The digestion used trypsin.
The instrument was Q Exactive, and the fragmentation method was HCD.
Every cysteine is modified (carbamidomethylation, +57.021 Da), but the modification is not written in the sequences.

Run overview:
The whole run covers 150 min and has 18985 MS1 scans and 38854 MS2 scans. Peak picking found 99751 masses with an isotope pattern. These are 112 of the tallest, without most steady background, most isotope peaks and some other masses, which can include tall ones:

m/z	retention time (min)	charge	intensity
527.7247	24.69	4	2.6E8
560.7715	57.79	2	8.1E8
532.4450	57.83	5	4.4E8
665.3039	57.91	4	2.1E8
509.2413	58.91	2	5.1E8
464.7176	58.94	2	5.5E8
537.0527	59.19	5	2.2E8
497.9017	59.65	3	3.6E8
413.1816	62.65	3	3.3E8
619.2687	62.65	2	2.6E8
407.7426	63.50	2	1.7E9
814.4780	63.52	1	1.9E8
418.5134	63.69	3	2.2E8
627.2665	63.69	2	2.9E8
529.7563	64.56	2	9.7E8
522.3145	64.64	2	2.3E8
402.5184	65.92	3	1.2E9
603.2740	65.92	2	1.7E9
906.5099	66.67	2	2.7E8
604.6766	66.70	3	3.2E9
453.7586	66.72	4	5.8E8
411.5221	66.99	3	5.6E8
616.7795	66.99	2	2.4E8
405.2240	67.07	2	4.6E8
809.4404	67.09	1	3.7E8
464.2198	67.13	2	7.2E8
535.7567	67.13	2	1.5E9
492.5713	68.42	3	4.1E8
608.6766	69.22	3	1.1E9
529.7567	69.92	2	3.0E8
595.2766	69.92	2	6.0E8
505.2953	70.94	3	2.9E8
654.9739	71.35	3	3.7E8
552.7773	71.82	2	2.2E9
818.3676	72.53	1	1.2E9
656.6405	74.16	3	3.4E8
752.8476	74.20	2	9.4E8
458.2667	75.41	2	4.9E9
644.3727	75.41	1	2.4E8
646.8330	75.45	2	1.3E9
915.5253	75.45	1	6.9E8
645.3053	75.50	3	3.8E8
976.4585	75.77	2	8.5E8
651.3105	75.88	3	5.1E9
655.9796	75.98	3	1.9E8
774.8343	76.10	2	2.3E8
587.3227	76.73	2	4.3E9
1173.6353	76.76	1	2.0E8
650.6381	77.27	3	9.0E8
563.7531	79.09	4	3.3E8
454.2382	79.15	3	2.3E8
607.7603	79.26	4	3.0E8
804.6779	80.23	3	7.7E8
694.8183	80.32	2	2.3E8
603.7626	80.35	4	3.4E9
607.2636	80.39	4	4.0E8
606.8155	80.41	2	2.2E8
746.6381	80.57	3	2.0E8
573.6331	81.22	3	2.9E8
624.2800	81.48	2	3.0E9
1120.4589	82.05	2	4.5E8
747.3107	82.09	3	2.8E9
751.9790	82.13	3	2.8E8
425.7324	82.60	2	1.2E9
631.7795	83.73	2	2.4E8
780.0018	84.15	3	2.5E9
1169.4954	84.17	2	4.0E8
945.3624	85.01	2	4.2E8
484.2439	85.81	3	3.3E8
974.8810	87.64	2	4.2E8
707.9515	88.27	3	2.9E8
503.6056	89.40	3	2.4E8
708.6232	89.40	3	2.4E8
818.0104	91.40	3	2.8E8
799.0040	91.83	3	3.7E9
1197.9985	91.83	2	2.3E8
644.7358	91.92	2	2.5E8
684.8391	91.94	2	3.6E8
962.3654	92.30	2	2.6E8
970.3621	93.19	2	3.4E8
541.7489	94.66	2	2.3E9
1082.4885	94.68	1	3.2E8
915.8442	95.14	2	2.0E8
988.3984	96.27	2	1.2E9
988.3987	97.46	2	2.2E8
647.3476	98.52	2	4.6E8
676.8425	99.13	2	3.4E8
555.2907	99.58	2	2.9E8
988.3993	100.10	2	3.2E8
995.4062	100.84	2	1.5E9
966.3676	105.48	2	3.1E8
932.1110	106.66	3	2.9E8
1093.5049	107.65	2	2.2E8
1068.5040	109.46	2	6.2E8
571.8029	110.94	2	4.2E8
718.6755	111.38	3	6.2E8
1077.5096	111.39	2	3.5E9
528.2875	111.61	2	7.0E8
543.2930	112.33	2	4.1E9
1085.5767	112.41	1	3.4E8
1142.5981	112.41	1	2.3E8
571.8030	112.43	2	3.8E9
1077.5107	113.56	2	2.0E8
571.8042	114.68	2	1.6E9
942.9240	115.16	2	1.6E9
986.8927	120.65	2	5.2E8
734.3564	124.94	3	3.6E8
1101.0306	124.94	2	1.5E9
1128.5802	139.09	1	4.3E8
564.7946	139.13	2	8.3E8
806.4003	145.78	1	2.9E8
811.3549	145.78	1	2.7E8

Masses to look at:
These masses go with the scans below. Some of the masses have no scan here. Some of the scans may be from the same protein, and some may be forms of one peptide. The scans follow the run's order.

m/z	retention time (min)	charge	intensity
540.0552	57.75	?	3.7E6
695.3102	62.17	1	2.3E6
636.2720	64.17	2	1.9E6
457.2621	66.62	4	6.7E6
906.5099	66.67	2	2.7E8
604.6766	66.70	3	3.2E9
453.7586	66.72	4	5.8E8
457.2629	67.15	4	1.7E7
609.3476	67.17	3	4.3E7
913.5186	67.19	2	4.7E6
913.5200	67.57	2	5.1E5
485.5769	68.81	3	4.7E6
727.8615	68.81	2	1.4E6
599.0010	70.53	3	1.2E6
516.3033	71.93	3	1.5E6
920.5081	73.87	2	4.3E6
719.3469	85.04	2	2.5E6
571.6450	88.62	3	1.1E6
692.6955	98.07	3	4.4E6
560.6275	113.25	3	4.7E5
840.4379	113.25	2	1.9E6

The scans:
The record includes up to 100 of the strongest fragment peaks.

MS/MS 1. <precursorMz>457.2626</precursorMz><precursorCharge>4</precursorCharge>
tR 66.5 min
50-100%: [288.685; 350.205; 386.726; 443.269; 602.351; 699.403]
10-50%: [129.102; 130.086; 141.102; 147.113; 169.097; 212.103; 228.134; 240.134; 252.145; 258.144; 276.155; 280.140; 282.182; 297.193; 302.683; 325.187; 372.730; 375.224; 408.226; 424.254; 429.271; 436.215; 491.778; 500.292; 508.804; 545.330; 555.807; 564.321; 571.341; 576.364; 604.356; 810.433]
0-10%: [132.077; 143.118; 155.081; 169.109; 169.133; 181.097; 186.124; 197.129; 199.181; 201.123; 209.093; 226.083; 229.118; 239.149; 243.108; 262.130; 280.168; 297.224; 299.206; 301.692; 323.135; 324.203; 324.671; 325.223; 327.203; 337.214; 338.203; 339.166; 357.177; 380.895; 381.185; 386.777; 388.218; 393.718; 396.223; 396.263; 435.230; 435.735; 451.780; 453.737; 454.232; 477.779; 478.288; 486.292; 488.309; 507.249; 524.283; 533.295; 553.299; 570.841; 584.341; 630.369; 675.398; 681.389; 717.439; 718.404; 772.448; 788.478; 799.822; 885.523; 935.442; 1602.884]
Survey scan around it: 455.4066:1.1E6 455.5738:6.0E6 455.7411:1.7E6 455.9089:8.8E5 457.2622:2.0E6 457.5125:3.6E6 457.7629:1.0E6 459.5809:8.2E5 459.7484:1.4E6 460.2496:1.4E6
Likeliest peptide: none found

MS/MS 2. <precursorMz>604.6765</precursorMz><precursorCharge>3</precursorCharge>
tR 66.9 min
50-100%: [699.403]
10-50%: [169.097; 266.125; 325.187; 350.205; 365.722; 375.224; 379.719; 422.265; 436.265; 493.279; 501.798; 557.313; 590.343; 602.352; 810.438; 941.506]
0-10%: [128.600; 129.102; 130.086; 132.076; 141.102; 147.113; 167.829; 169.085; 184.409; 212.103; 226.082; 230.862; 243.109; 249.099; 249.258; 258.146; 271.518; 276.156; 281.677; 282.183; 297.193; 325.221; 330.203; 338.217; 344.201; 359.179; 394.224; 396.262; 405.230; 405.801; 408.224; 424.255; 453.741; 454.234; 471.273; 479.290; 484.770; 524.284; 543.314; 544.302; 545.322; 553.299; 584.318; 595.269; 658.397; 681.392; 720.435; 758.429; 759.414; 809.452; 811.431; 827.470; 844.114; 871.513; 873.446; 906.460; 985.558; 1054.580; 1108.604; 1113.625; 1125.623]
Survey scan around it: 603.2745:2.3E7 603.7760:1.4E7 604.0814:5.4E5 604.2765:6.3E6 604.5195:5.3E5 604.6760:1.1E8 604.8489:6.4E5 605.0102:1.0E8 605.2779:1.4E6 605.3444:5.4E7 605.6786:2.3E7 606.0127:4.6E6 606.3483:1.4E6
Likeliest peptide: HQKPVPALNQPGGIVEK
Estimated probability: 99%
Could also be: n/a
Identified fragments: y1-H2O+ = 129.102 | y1-NH3+ = 130.086 | int. PA-CO = 141.102 | y1+ = 147.113 | int. PA = 169.097 | int. PGG = 212.103 | int. NQ = 243.109 | b2-NH3+ = 249.099 | y2-H2O+ = 258.146 | b2+ = 266.125 | y2+ = 276.156 | int. PAL = 282.183 | int. PGGI = 325.187 | int. KPV = 325.221 | b6++ = 344.201 | y7++ = 350.205 | y3+ = 375.224 | b7++ = 379.719 | b3+ = 394.224 | y8-H2O++ = 405.230 | int. PGGIV = 424.255 | b8++ = 436.265 | b9-NH3++ = 484.770 | b9++ = 493.279 | int. PALNQ = 524.284 | y5+ = 545.322 | int. PGGIVE = 553.299 | b10++ = 557.313 | b5+ = 590.343 | y6+ = 602.352 | y7-H2O+ = 681.392 | y7+ = 699.403 | b7+ = 758.429 | y8-H2O+ = 809.452 | y8-NH3+ = 810.438 | y8+ = 827.470 | b8+ = 871.513 | y9+ = 941.506 | b9+ = 985.558 | y10+ = 1054.580 | y11-NH3+ = 1108.604 | b10+ = 1113.625 | y11+ = 1125.623

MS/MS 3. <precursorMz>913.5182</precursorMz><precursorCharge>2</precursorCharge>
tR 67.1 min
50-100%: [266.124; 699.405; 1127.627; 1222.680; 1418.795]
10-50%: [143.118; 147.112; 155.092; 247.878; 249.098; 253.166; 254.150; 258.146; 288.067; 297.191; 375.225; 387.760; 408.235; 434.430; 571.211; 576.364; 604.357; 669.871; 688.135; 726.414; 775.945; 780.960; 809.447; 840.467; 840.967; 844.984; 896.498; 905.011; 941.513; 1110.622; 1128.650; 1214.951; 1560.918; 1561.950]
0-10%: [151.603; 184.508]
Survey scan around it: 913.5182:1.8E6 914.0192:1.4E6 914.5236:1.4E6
Compared with scan 2, this peptide measures about 14.01 Da heavier. Recurring here: scan 2's b2+, y1+, y3+, y7+ and y9+. Moved by the same mass: that scan's b3+ to 408.235, b5+ to 604.357, b10+ to 1127.627.
Likeliest peptide: HQK(+14.02)PVPALNQPGGIVEK
Estimated probability: 90%
Could also be: n/a
Identified fragments: y1+ = 147.112 | b2-NH3+ = 249.098 | y2-H2O+ = 258.146 | b2+ = 266.124 | y3+ = 375.225 | b3+ = 408.235 | a5+ = 576.364 | b5+ = 604.357 | b13++ = 669.871 | y7+ = 699.405 | b14++ = 726.414 | b15++ = 775.945 | y15++ = 780.960 | y8-H2O+ = 809.447 | b16++ = 840.467 | b16++ isotope = 840.967 | y16++ = 844.984 | parent-NH3++ = 905.011 | y9+ = 941.513 | b10-NH3+ = 1110.622 | b10+ = 1127.627 | y12+ = 1222.680 | y14+ = 1418.795 | y15+ = 1560.918

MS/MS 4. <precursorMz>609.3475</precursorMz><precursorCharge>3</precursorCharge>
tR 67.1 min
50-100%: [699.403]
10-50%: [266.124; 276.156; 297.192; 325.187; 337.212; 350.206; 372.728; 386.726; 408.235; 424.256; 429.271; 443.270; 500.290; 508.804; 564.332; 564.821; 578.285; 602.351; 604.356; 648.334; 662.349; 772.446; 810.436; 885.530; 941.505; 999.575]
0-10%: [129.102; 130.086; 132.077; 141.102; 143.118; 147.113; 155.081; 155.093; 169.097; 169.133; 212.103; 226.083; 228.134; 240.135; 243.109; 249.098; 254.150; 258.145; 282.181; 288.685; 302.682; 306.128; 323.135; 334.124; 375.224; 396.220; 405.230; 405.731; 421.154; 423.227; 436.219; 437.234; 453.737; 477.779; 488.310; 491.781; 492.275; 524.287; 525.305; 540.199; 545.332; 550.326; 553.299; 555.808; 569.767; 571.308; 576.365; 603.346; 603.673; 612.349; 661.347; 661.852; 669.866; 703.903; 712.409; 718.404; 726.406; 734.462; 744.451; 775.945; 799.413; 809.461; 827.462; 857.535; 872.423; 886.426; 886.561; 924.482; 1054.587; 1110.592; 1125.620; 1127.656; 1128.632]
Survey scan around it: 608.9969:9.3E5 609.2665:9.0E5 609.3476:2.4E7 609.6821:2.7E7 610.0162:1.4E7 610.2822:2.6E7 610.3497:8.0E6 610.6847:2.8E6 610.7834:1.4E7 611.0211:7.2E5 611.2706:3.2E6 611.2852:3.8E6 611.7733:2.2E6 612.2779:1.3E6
The same neutral mass as scan 3, in a different charge state and at about the same time. Recurring here: scan 3's b5+, b13++, b14++, b15++, y1+, y3+, y7+ and y9+.
Likeliest peptide: HQK(+14.02)PVPALNQPGGIVEK
Estimated probability: 90%
Could also be: n/a
Identified fragments: y1-H2O+ = 129.102 | y1-NH3+ = 130.086 | int. PA-CO = 141.102 | y1+ = 147.113 | int. PG = 155.081 | int. PA = 169.097 | int. PGG = 212.103 | int. LN = 228.134 | int. NQ = 243.109 | b2-NH3+ = 249.098 | y2-H2O+ = 258.145 | b2+ = 266.124 | y2+ = 276.156 | int. PAL = 282.181 | b5++ = 302.682 | int. PGGI = 325.187 | y7++ = 350.206 | y3+ = 375.224 | b7++ = 386.726 | y8-H2O++ = 405.230 | b3+ = 408.235 | int. PGGIV = 424.256 | b8++ = 443.270 | y4+ = 488.310 | b9-NH3++ = 491.781 | b9++ = 500.290 | y5+ = 545.332 | int. PGGIVE = 553.299 | b10-NH3++ = 555.808 | a5+ = 576.365 | y6+ = 602.351 | parent-H2O+++ = 603.346 | parent-NH3+++ = 603.673 | b5+ = 604.356 | b13++ = 669.866 | y7+ = 699.403 | b14++ = 726.406 | a7+ = 744.451 | b7+ = 772.446 | b15++ = 775.945 | y8-NH3+ = 810.436 | y8+ = 827.462 | a8+ = 857.535 | b8+ = 885.530 | y9-NH3+ = 924.482 | y9+ = 941.505 | b9+ = 999.575 | y10+ = 1054.587 | y11+ = 1125.620

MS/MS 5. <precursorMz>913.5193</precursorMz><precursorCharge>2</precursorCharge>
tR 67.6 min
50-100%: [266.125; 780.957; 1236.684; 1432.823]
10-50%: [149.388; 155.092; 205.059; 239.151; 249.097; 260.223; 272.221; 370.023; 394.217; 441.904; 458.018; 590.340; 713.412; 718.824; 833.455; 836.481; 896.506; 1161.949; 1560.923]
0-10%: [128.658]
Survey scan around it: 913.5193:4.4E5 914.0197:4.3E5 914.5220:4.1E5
Likeliest peptide: HQKPVPALNQPGGIVE(+14.02)K
Estimated probability: 25%
Could also be: HQKPVPALNQPGGIVEK(+14.02) - 10%; something unlisted - 65%
The peaks do not settle the modification site.
Identified fragments for the first candidate: b2-NH3+ = 249.097 | b2+ = 266.125 | b3+ = 394.217 | b5+ = 590.340 | y7+ = 713.412 | y15++ = 780.957 | y16-NH3++ = 836.481 | y12+ = 1236.684 | y14+ = 1432.823 | y15+ = 1560.923

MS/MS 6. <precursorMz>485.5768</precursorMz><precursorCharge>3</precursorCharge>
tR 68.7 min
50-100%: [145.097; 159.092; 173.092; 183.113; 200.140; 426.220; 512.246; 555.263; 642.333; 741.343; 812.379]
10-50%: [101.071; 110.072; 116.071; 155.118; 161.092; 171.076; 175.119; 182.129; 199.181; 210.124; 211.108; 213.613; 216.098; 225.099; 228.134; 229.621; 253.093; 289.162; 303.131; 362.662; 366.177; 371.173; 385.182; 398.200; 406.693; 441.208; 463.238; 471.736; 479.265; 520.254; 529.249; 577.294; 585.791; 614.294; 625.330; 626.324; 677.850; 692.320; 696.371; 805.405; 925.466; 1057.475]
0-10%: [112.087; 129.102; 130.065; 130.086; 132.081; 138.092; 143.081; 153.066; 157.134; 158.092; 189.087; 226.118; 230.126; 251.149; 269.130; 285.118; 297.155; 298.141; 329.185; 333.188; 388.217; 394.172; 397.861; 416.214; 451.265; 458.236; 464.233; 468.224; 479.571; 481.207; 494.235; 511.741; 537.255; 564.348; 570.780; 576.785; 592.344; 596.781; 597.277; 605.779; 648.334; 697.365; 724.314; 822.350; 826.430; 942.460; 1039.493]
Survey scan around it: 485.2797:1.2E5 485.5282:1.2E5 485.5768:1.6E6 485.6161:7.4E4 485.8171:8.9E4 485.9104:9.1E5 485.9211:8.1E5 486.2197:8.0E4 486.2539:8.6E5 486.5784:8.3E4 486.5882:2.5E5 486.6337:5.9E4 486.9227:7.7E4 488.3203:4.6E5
Likeliest peptide: QVSTNLAWEHNR
Estimated probability: 99%
Could also be: n/a
Identified fragments: a1+ = 101.071 | imm H = 110.072 | imm R-NH3 = 112.087 | y1-NH3+ = 158.092 | imm W = 159.092 | int. ST-CO = 161.092 | int. ST-H2O = 171.076 | y1+ = 175.119 | int. ST = 189.087 | a2+ = 200.140 | b2-H2O+ = 210.124 | b2-NH3+ = 211.108 | y3++ = 213.613 | int. TN = 216.098 | b2+ = 228.134 | y4-H2O++ = 269.130 | int. STN-H2O = 285.118 | y2+ = 289.162 | b3-H2O+ = 297.155 | b3-NH3+ = 298.141 | int. STN = 303.131 | y5-NH3++ = 362.662 | y5++ = 371.173 | a4+ = 388.217 | b4-H2O+ = 398.200 | y6++ = 406.693 | b4+ = 416.214 | y3+ = 426.220 | y7++ = 463.238 | parent-H2O+++ = 479.571 | y8-NH3++ = 511.741 | b5-H2O+ = 512.246 | y8++ = 520.254 | y4-H2O+ = 537.255 | y4+ = 555.263 | y9++ = 570.780 | y10-NH3++ = 605.779 | y10++ = 614.294 | b6-H2O+ = 625.330 | b7-H2O+ = 696.371 | y5-NH3+ = 724.314 | y5+ = 741.343 | y6+ = 812.379 | y7+ = 925.466

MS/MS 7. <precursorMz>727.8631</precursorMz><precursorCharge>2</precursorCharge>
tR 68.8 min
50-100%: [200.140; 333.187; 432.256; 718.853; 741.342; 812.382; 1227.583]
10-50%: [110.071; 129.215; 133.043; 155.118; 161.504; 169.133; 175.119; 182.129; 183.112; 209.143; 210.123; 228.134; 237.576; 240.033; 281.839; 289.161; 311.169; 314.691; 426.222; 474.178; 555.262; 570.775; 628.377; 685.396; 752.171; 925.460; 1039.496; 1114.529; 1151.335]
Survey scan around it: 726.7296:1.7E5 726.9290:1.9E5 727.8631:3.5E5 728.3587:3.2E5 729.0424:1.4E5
The same neutral mass as scan 6, at another charge and at about the same time. The peaks in common include scan 6's y1+, y2+, y3+, y4+, y5+, y6+, y7+ and y9++.
Likeliest peptide: QVSTNLAWEHNR
Estimated probability: 99%
Could also be: n/a
Identified fragments: imm H = 110.071 | y1+ = 175.119 | a2+ = 200.140 | b2-H2O+ = 210.123 | b2+ = 228.134 | y2+ = 289.161 | y3+ = 426.222 | y4+ = 555.262 | y9++ = 570.775 | parent-H2O++ = 718.853 | y5+ = 741.342 | y6+ = 812.382 | y7+ = 925.460 | y8+ = 1039.496 | y10+ = 1227.583

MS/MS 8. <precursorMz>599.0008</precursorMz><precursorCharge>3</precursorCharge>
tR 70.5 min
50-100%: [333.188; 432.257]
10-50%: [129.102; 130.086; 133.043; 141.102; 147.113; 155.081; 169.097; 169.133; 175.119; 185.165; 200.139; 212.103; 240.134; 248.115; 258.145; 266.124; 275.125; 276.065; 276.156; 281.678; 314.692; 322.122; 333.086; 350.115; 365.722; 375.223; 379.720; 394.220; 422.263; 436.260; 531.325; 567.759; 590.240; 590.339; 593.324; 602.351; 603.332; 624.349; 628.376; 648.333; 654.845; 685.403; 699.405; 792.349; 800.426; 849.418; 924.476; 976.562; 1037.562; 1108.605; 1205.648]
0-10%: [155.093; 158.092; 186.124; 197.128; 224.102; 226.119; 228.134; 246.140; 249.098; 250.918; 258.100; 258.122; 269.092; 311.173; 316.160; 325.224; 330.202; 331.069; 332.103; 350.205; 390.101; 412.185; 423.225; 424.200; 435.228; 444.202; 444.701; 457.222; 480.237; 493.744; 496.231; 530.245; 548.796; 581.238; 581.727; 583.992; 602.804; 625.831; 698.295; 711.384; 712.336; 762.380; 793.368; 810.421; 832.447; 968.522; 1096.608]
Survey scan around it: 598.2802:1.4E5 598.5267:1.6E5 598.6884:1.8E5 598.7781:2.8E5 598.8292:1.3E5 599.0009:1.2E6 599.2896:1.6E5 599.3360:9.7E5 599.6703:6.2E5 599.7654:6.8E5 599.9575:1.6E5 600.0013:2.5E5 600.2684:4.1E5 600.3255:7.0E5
Compared with scan 2, this peptide measures about 17.03 Da lighter. Shared peaks include scan 2's b7++, b8++, y1+, y2+, y3+, y6+, y7+ and y7++. Shifted by that mass, divided by the ion's charge: scan 2's b9+ to 968.522, b10++ to 548.796, y9+ to 924.476, y10+ to 1037.562, y11+ to 1108.605.
Likeliest peptide: HQKPVPALN(-17.03)QPGGIVEK
Estimated probability: 55%
Could also be: HQKPVPALNQ(-17.03)PGGIVEK - 20%; something unlisted - 25%
The peaks do not settle the modification site.
Identified fragments for the first candidate: y1-H2O+ = 129.102 | y1-NH3+ = 130.086 | y1+ = 147.113 | int. PGG = 212.103 | int. GGI = 228.134 | b4++ = 246.140 | b2-H2O+ = 248.115 | b2-NH3+ = 249.098 | y2-H2O+ = 258.145 | b2+ = 266.124 | y2+ = 276.156 | int. KPV = 325.224 | y7++ = 350.205 | y3+ = 375.223 | b7++ = 379.720 | b3+ = 394.220 | b8++ = 436.260 | b10++ = 548.796 | b5+ = 590.339 | parent-NH3+++ = 593.324 | y6+ = 602.351 | y12++ = 603.332 | b12++ = 625.831 | y7+ = 699.405 | y9+ = 924.476 | b9+ = 968.522 | y10+ = 1037.562 | y11+ = 1108.605 | y12+ = 1205.648

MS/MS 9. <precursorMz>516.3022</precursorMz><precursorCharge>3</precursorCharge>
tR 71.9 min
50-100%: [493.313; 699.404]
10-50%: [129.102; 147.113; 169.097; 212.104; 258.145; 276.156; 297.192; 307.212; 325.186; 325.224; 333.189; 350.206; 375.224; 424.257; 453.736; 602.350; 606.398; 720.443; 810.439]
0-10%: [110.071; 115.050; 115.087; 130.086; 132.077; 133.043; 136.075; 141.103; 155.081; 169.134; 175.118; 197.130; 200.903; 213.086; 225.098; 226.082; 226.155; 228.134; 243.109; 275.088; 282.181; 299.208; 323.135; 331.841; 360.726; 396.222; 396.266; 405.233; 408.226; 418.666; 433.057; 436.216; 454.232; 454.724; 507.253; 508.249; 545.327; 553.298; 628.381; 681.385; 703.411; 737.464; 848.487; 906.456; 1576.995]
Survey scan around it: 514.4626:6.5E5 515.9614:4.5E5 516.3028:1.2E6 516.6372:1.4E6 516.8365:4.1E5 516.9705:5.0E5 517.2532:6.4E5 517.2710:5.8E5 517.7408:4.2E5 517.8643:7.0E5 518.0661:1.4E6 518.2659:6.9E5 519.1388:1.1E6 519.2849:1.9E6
Compared with scan 2, the neutral mass is about 265.12 Da lighter. Shared peaks include that scan's y1+, y2+, y3+, y5+, y6+, y7+ and y7++. Shifted by that mass, divided by the ion's charge: that scan's b5+ to 325.224 (b3+ here), b7+ to 493.313 (b5+ here), b8+ to 606.398 (b6+ here), b9+ to 720.443 (b7+ here), b9++ to 360.726 (b7++ here).
Likeliest peptide: KPVPALNQPGGIVEK
Estimated probability: 99%
Could also be: n/a
Identified fragments: int. GG = 115.050 | y1-H2O+ = 129.102 | y1-NH3+ = 130.086 | int. PA-CO = 141.103 | y1+ = 147.113 | int. PG = 155.081 | int. PA = 169.097 | int. PV-CO = 169.134 | int. PV = 197.130 | int. PGG = 212.104 | b2+ = 226.155 | int. LN = 228.134 | int. NQ = 243.109 | y2-H2O+ = 258.145 | y2+ = 276.156 | int. PAL = 282.181 | b3-H2O+ = 307.212 | int. PGGI = 325.186 | b3+ = 325.224 | y7++ = 350.206 | b7++ = 360.726 | y3+ = 375.224 | int. PALN = 396.222 | y8-H2O++ = 405.233 | int. PGGIV = 424.257 | b5+ = 493.313 | y5+ = 545.327 | int. PGGIVE = 553.298 | y6+ = 602.350 | b6+ = 606.398 | y7+ = 699.404 | b7-NH3+ = 703.411 | b7+ = 720.443 | y8-NH3+ = 810.439

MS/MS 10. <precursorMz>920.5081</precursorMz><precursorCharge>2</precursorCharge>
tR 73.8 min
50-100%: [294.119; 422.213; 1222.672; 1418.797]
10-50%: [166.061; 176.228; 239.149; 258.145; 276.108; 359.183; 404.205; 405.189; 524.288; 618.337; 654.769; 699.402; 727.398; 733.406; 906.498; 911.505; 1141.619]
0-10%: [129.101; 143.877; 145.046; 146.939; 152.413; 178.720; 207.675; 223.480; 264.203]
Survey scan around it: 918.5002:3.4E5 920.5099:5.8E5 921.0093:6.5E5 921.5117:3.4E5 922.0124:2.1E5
Likeliest peptide: (+27.99)-HQKPVPALNQPGGIVEK
Estimated probability: 40%
Could also be: something unlisted - 60%
Identified fragments: y1-H2O+ = 129.101 | b1+ = 166.061 | y2-H2O+ = 258.145 | b2-H2O+ = 276.108 | b2+ = 294.119 | b3-H2O+ = 404.205 | b3-NH3+ = 405.189 | b3+ = 422.213 | b5+ = 618.337 | y7+ = 699.402 | b14++ = 733.406 | parent-H2O++ = 911.505 | b10+ = 1141.619 | y12+ = 1222.672 | y14+ = 1418.797

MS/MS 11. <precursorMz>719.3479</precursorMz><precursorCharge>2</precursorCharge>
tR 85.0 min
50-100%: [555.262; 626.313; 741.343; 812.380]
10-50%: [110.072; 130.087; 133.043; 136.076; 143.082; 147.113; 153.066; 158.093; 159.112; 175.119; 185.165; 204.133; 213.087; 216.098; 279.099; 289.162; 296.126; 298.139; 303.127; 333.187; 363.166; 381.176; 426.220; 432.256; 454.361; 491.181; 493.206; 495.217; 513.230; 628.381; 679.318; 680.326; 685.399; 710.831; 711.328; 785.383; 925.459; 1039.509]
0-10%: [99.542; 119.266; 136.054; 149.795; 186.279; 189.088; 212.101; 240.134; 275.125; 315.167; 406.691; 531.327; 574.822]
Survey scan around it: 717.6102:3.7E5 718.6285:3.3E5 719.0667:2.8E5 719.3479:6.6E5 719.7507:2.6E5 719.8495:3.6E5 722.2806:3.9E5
Compared with scan 6, this peptide measures about 17.03 Da lighter. Shared peaks include that scan's y1+, y2+, y3+, y4+, y5+, y6+, y6++ and y7+.
Likeliest peptide: (-17.03)-QVSTNLAWEHNR
Estimated probability: 99%
Could also be: n/a
Identified fragments: imm H = 110.072 | y1-NH3+ = 158.093 | y1+ = 175.119 | int. ST = 189.088 | int. TN = 216.098 | y2+ = 289.162 | b3+ = 298.139 | int. STN = 303.127 | b4-H2O+ = 381.176 | y6++ = 406.691 | y3+ = 426.220 | b5-H2O+ = 495.217 | b5+ = 513.230 | y4+ = 555.262 | b6+ = 626.313 | b7-NH3+ = 680.326 | parent-NH3++ = 710.831 | parent-NH3++ isotope = 711.328 | y5+ = 741.343 | y6+ = 812.380 | y7+ = 925.459 | y8+ = 1039.509

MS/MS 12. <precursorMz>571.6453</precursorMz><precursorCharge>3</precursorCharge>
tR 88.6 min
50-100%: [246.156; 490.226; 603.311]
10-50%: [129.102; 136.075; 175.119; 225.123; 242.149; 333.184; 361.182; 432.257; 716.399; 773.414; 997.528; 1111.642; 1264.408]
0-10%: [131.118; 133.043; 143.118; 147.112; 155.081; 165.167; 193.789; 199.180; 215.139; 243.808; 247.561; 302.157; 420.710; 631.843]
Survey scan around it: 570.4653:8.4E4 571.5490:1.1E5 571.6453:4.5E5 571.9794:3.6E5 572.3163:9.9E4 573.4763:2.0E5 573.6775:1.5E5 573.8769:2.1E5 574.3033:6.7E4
Likeliest peptide: LQIKVN(+0.98)NEGIIEDAR
Estimated probability: 45%
Could also be: LQIKVNN(+0.98)EGIIEDAR - 40%
Identified fragments for the first candidate: y1+ = 175.119 | b2-NH3+ = 225.123 | b2+ = 242.149 | y2+ = 246.156 | y5++ = 302.157 | y3+ = 361.182 | y4+ = 490.226 | y5+ = 603.311 | y6+ = 716.399 | y7+ = 773.414 | b9+ = 997.528

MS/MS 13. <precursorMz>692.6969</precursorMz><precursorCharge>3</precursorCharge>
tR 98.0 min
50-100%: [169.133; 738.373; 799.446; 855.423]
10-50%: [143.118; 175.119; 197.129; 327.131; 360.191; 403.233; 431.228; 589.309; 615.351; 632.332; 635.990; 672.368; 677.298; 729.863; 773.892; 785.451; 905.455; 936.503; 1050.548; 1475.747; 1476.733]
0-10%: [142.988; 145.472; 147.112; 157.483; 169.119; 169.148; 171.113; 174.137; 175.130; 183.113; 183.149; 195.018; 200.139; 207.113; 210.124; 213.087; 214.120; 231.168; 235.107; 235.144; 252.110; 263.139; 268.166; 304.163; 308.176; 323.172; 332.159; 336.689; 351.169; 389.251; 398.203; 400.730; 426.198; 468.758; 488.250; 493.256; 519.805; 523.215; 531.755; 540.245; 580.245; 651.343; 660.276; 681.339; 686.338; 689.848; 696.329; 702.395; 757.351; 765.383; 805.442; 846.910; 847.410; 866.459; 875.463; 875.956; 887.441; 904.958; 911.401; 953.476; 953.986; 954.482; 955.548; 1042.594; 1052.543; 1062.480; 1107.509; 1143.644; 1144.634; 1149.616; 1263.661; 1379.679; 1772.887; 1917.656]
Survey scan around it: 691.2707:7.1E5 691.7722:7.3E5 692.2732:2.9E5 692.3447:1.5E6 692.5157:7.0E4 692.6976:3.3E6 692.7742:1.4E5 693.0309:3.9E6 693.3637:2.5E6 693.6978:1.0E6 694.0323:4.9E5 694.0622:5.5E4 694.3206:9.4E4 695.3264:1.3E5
Likeliest peptide: GIPVYAPNDVNHPLWIDR
Estimated probability: 90%
Could also be: GIPVYAPDNVNHPLWIDR - 5%
Two adjacent residues could be the other way round.
Identified fragments for the first candidate: a2+ = 143.118 | int. PV-CO = 169.133 | b2+ = 171.113 | y1+ = 175.119 | int. PV = 197.129 | int. YA-CO = 207.113 | int. VN = 214.120 | int. YA = 235.107 | int. VY-CO = 235.144 | int. NH = 252.110 | int. VY = 263.139 | b3+ = 268.166 | int. PND = 327.131 | int. YAP = 332.159 | int. PVY = 360.191 | y3+ = 403.233 | int. PNDV = 426.198 | int. PVYA = 431.228 | y7++ = 468.758 | int. PNDVN = 540.245 | y4+ = 589.309 | y16+++ = 635.990 | int. PNDVNH = 677.298 | y11-NH3++ = 681.339 | y11++ = 689.848 | y5+ = 702.395 | y12-NH3++ = 729.863 | y12++ = 738.373 | y13-NH3++ = 765.383 | y13++ = 773.892 | y6+ = 799.446 | y14-NH3++ = 846.910 | y14-NH3++ isotope = 847.410 | y14++ = 855.423 | y15++ = 904.958 | y7+ = 936.503 | y16++ = 953.476 | y16++ isotope = 953.986 | y16++ 2nd isotope = 954.482 | y8+ = 1050.548 | y9+ = 1149.616 | y12+ = 1475.747

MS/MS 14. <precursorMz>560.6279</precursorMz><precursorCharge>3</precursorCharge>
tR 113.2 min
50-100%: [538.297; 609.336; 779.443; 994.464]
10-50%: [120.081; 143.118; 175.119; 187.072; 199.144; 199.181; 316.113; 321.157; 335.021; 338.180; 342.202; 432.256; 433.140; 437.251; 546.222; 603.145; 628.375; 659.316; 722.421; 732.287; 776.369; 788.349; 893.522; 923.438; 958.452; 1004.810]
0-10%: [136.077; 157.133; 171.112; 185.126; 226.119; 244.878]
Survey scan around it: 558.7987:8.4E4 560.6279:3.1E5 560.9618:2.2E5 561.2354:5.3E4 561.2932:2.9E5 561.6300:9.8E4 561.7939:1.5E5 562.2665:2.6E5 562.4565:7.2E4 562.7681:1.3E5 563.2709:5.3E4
Likeliest peptide: LIDMGEEIGLATVYR
Estimated probability: 99%
Could also be: n/a
Identified fragments: imm Y = 136.077 | int. IG-CO = 143.118 | int. IG = 171.112 | y1+ = 175.119 | int. GE = 187.072 | a2+ = 199.181 | int. GEE = 316.113 | y2-NH3+ = 321.157 | y2+ = 338.180 | b3+ = 342.202 | int. DMGE = 433.140 | y3+ = 437.251 | y4+ = 538.297 | y5+ = 609.336 | b6+ = 659.316 | y6+ = 722.421 | y7+ = 779.443 | b7+ = 788.349 | b9+ = 958.452

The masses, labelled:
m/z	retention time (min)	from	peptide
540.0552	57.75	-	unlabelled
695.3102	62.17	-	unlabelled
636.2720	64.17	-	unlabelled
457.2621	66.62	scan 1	unlabelled
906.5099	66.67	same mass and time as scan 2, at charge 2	HQKPVPALNQPGGIVEK
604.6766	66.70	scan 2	HQKPVPALNQPGGIVEK
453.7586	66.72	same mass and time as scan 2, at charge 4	HQKPVPALNQPGGIVEK
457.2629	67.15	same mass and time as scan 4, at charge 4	HQK(+14.02)PVPALNQPGGIVEK
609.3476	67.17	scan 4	HQK(+14.02)PVPALNQPGGIVEK
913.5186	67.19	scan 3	HQK(+14.02)PVPALNQPGGIVEK
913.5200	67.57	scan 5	HQKPVPALNQPGGIVE(+14.02)K (only a guess)
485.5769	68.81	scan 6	QVSTNLAWEHNR
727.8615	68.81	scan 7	QVSTNLAWEHNR
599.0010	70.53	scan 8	HQKPVPALN(-17.03)QPGGIVEK (uncertain)
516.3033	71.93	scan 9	KPVPALNQPGGIVEK
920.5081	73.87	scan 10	(+27.99)-HQKPVPALNQPGGIVEK (only a guess)
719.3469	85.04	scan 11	(-17.03)-QVSTNLAWEHNR
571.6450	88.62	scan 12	LQIKVN(+0.98)NEGIIEDAR (uncertain)
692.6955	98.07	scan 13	GIPVYAPNDVNHPLWIDR
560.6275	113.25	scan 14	LIDMGEEIGLATVYR
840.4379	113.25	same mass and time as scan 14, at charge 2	LIDMGEEIGLATVYR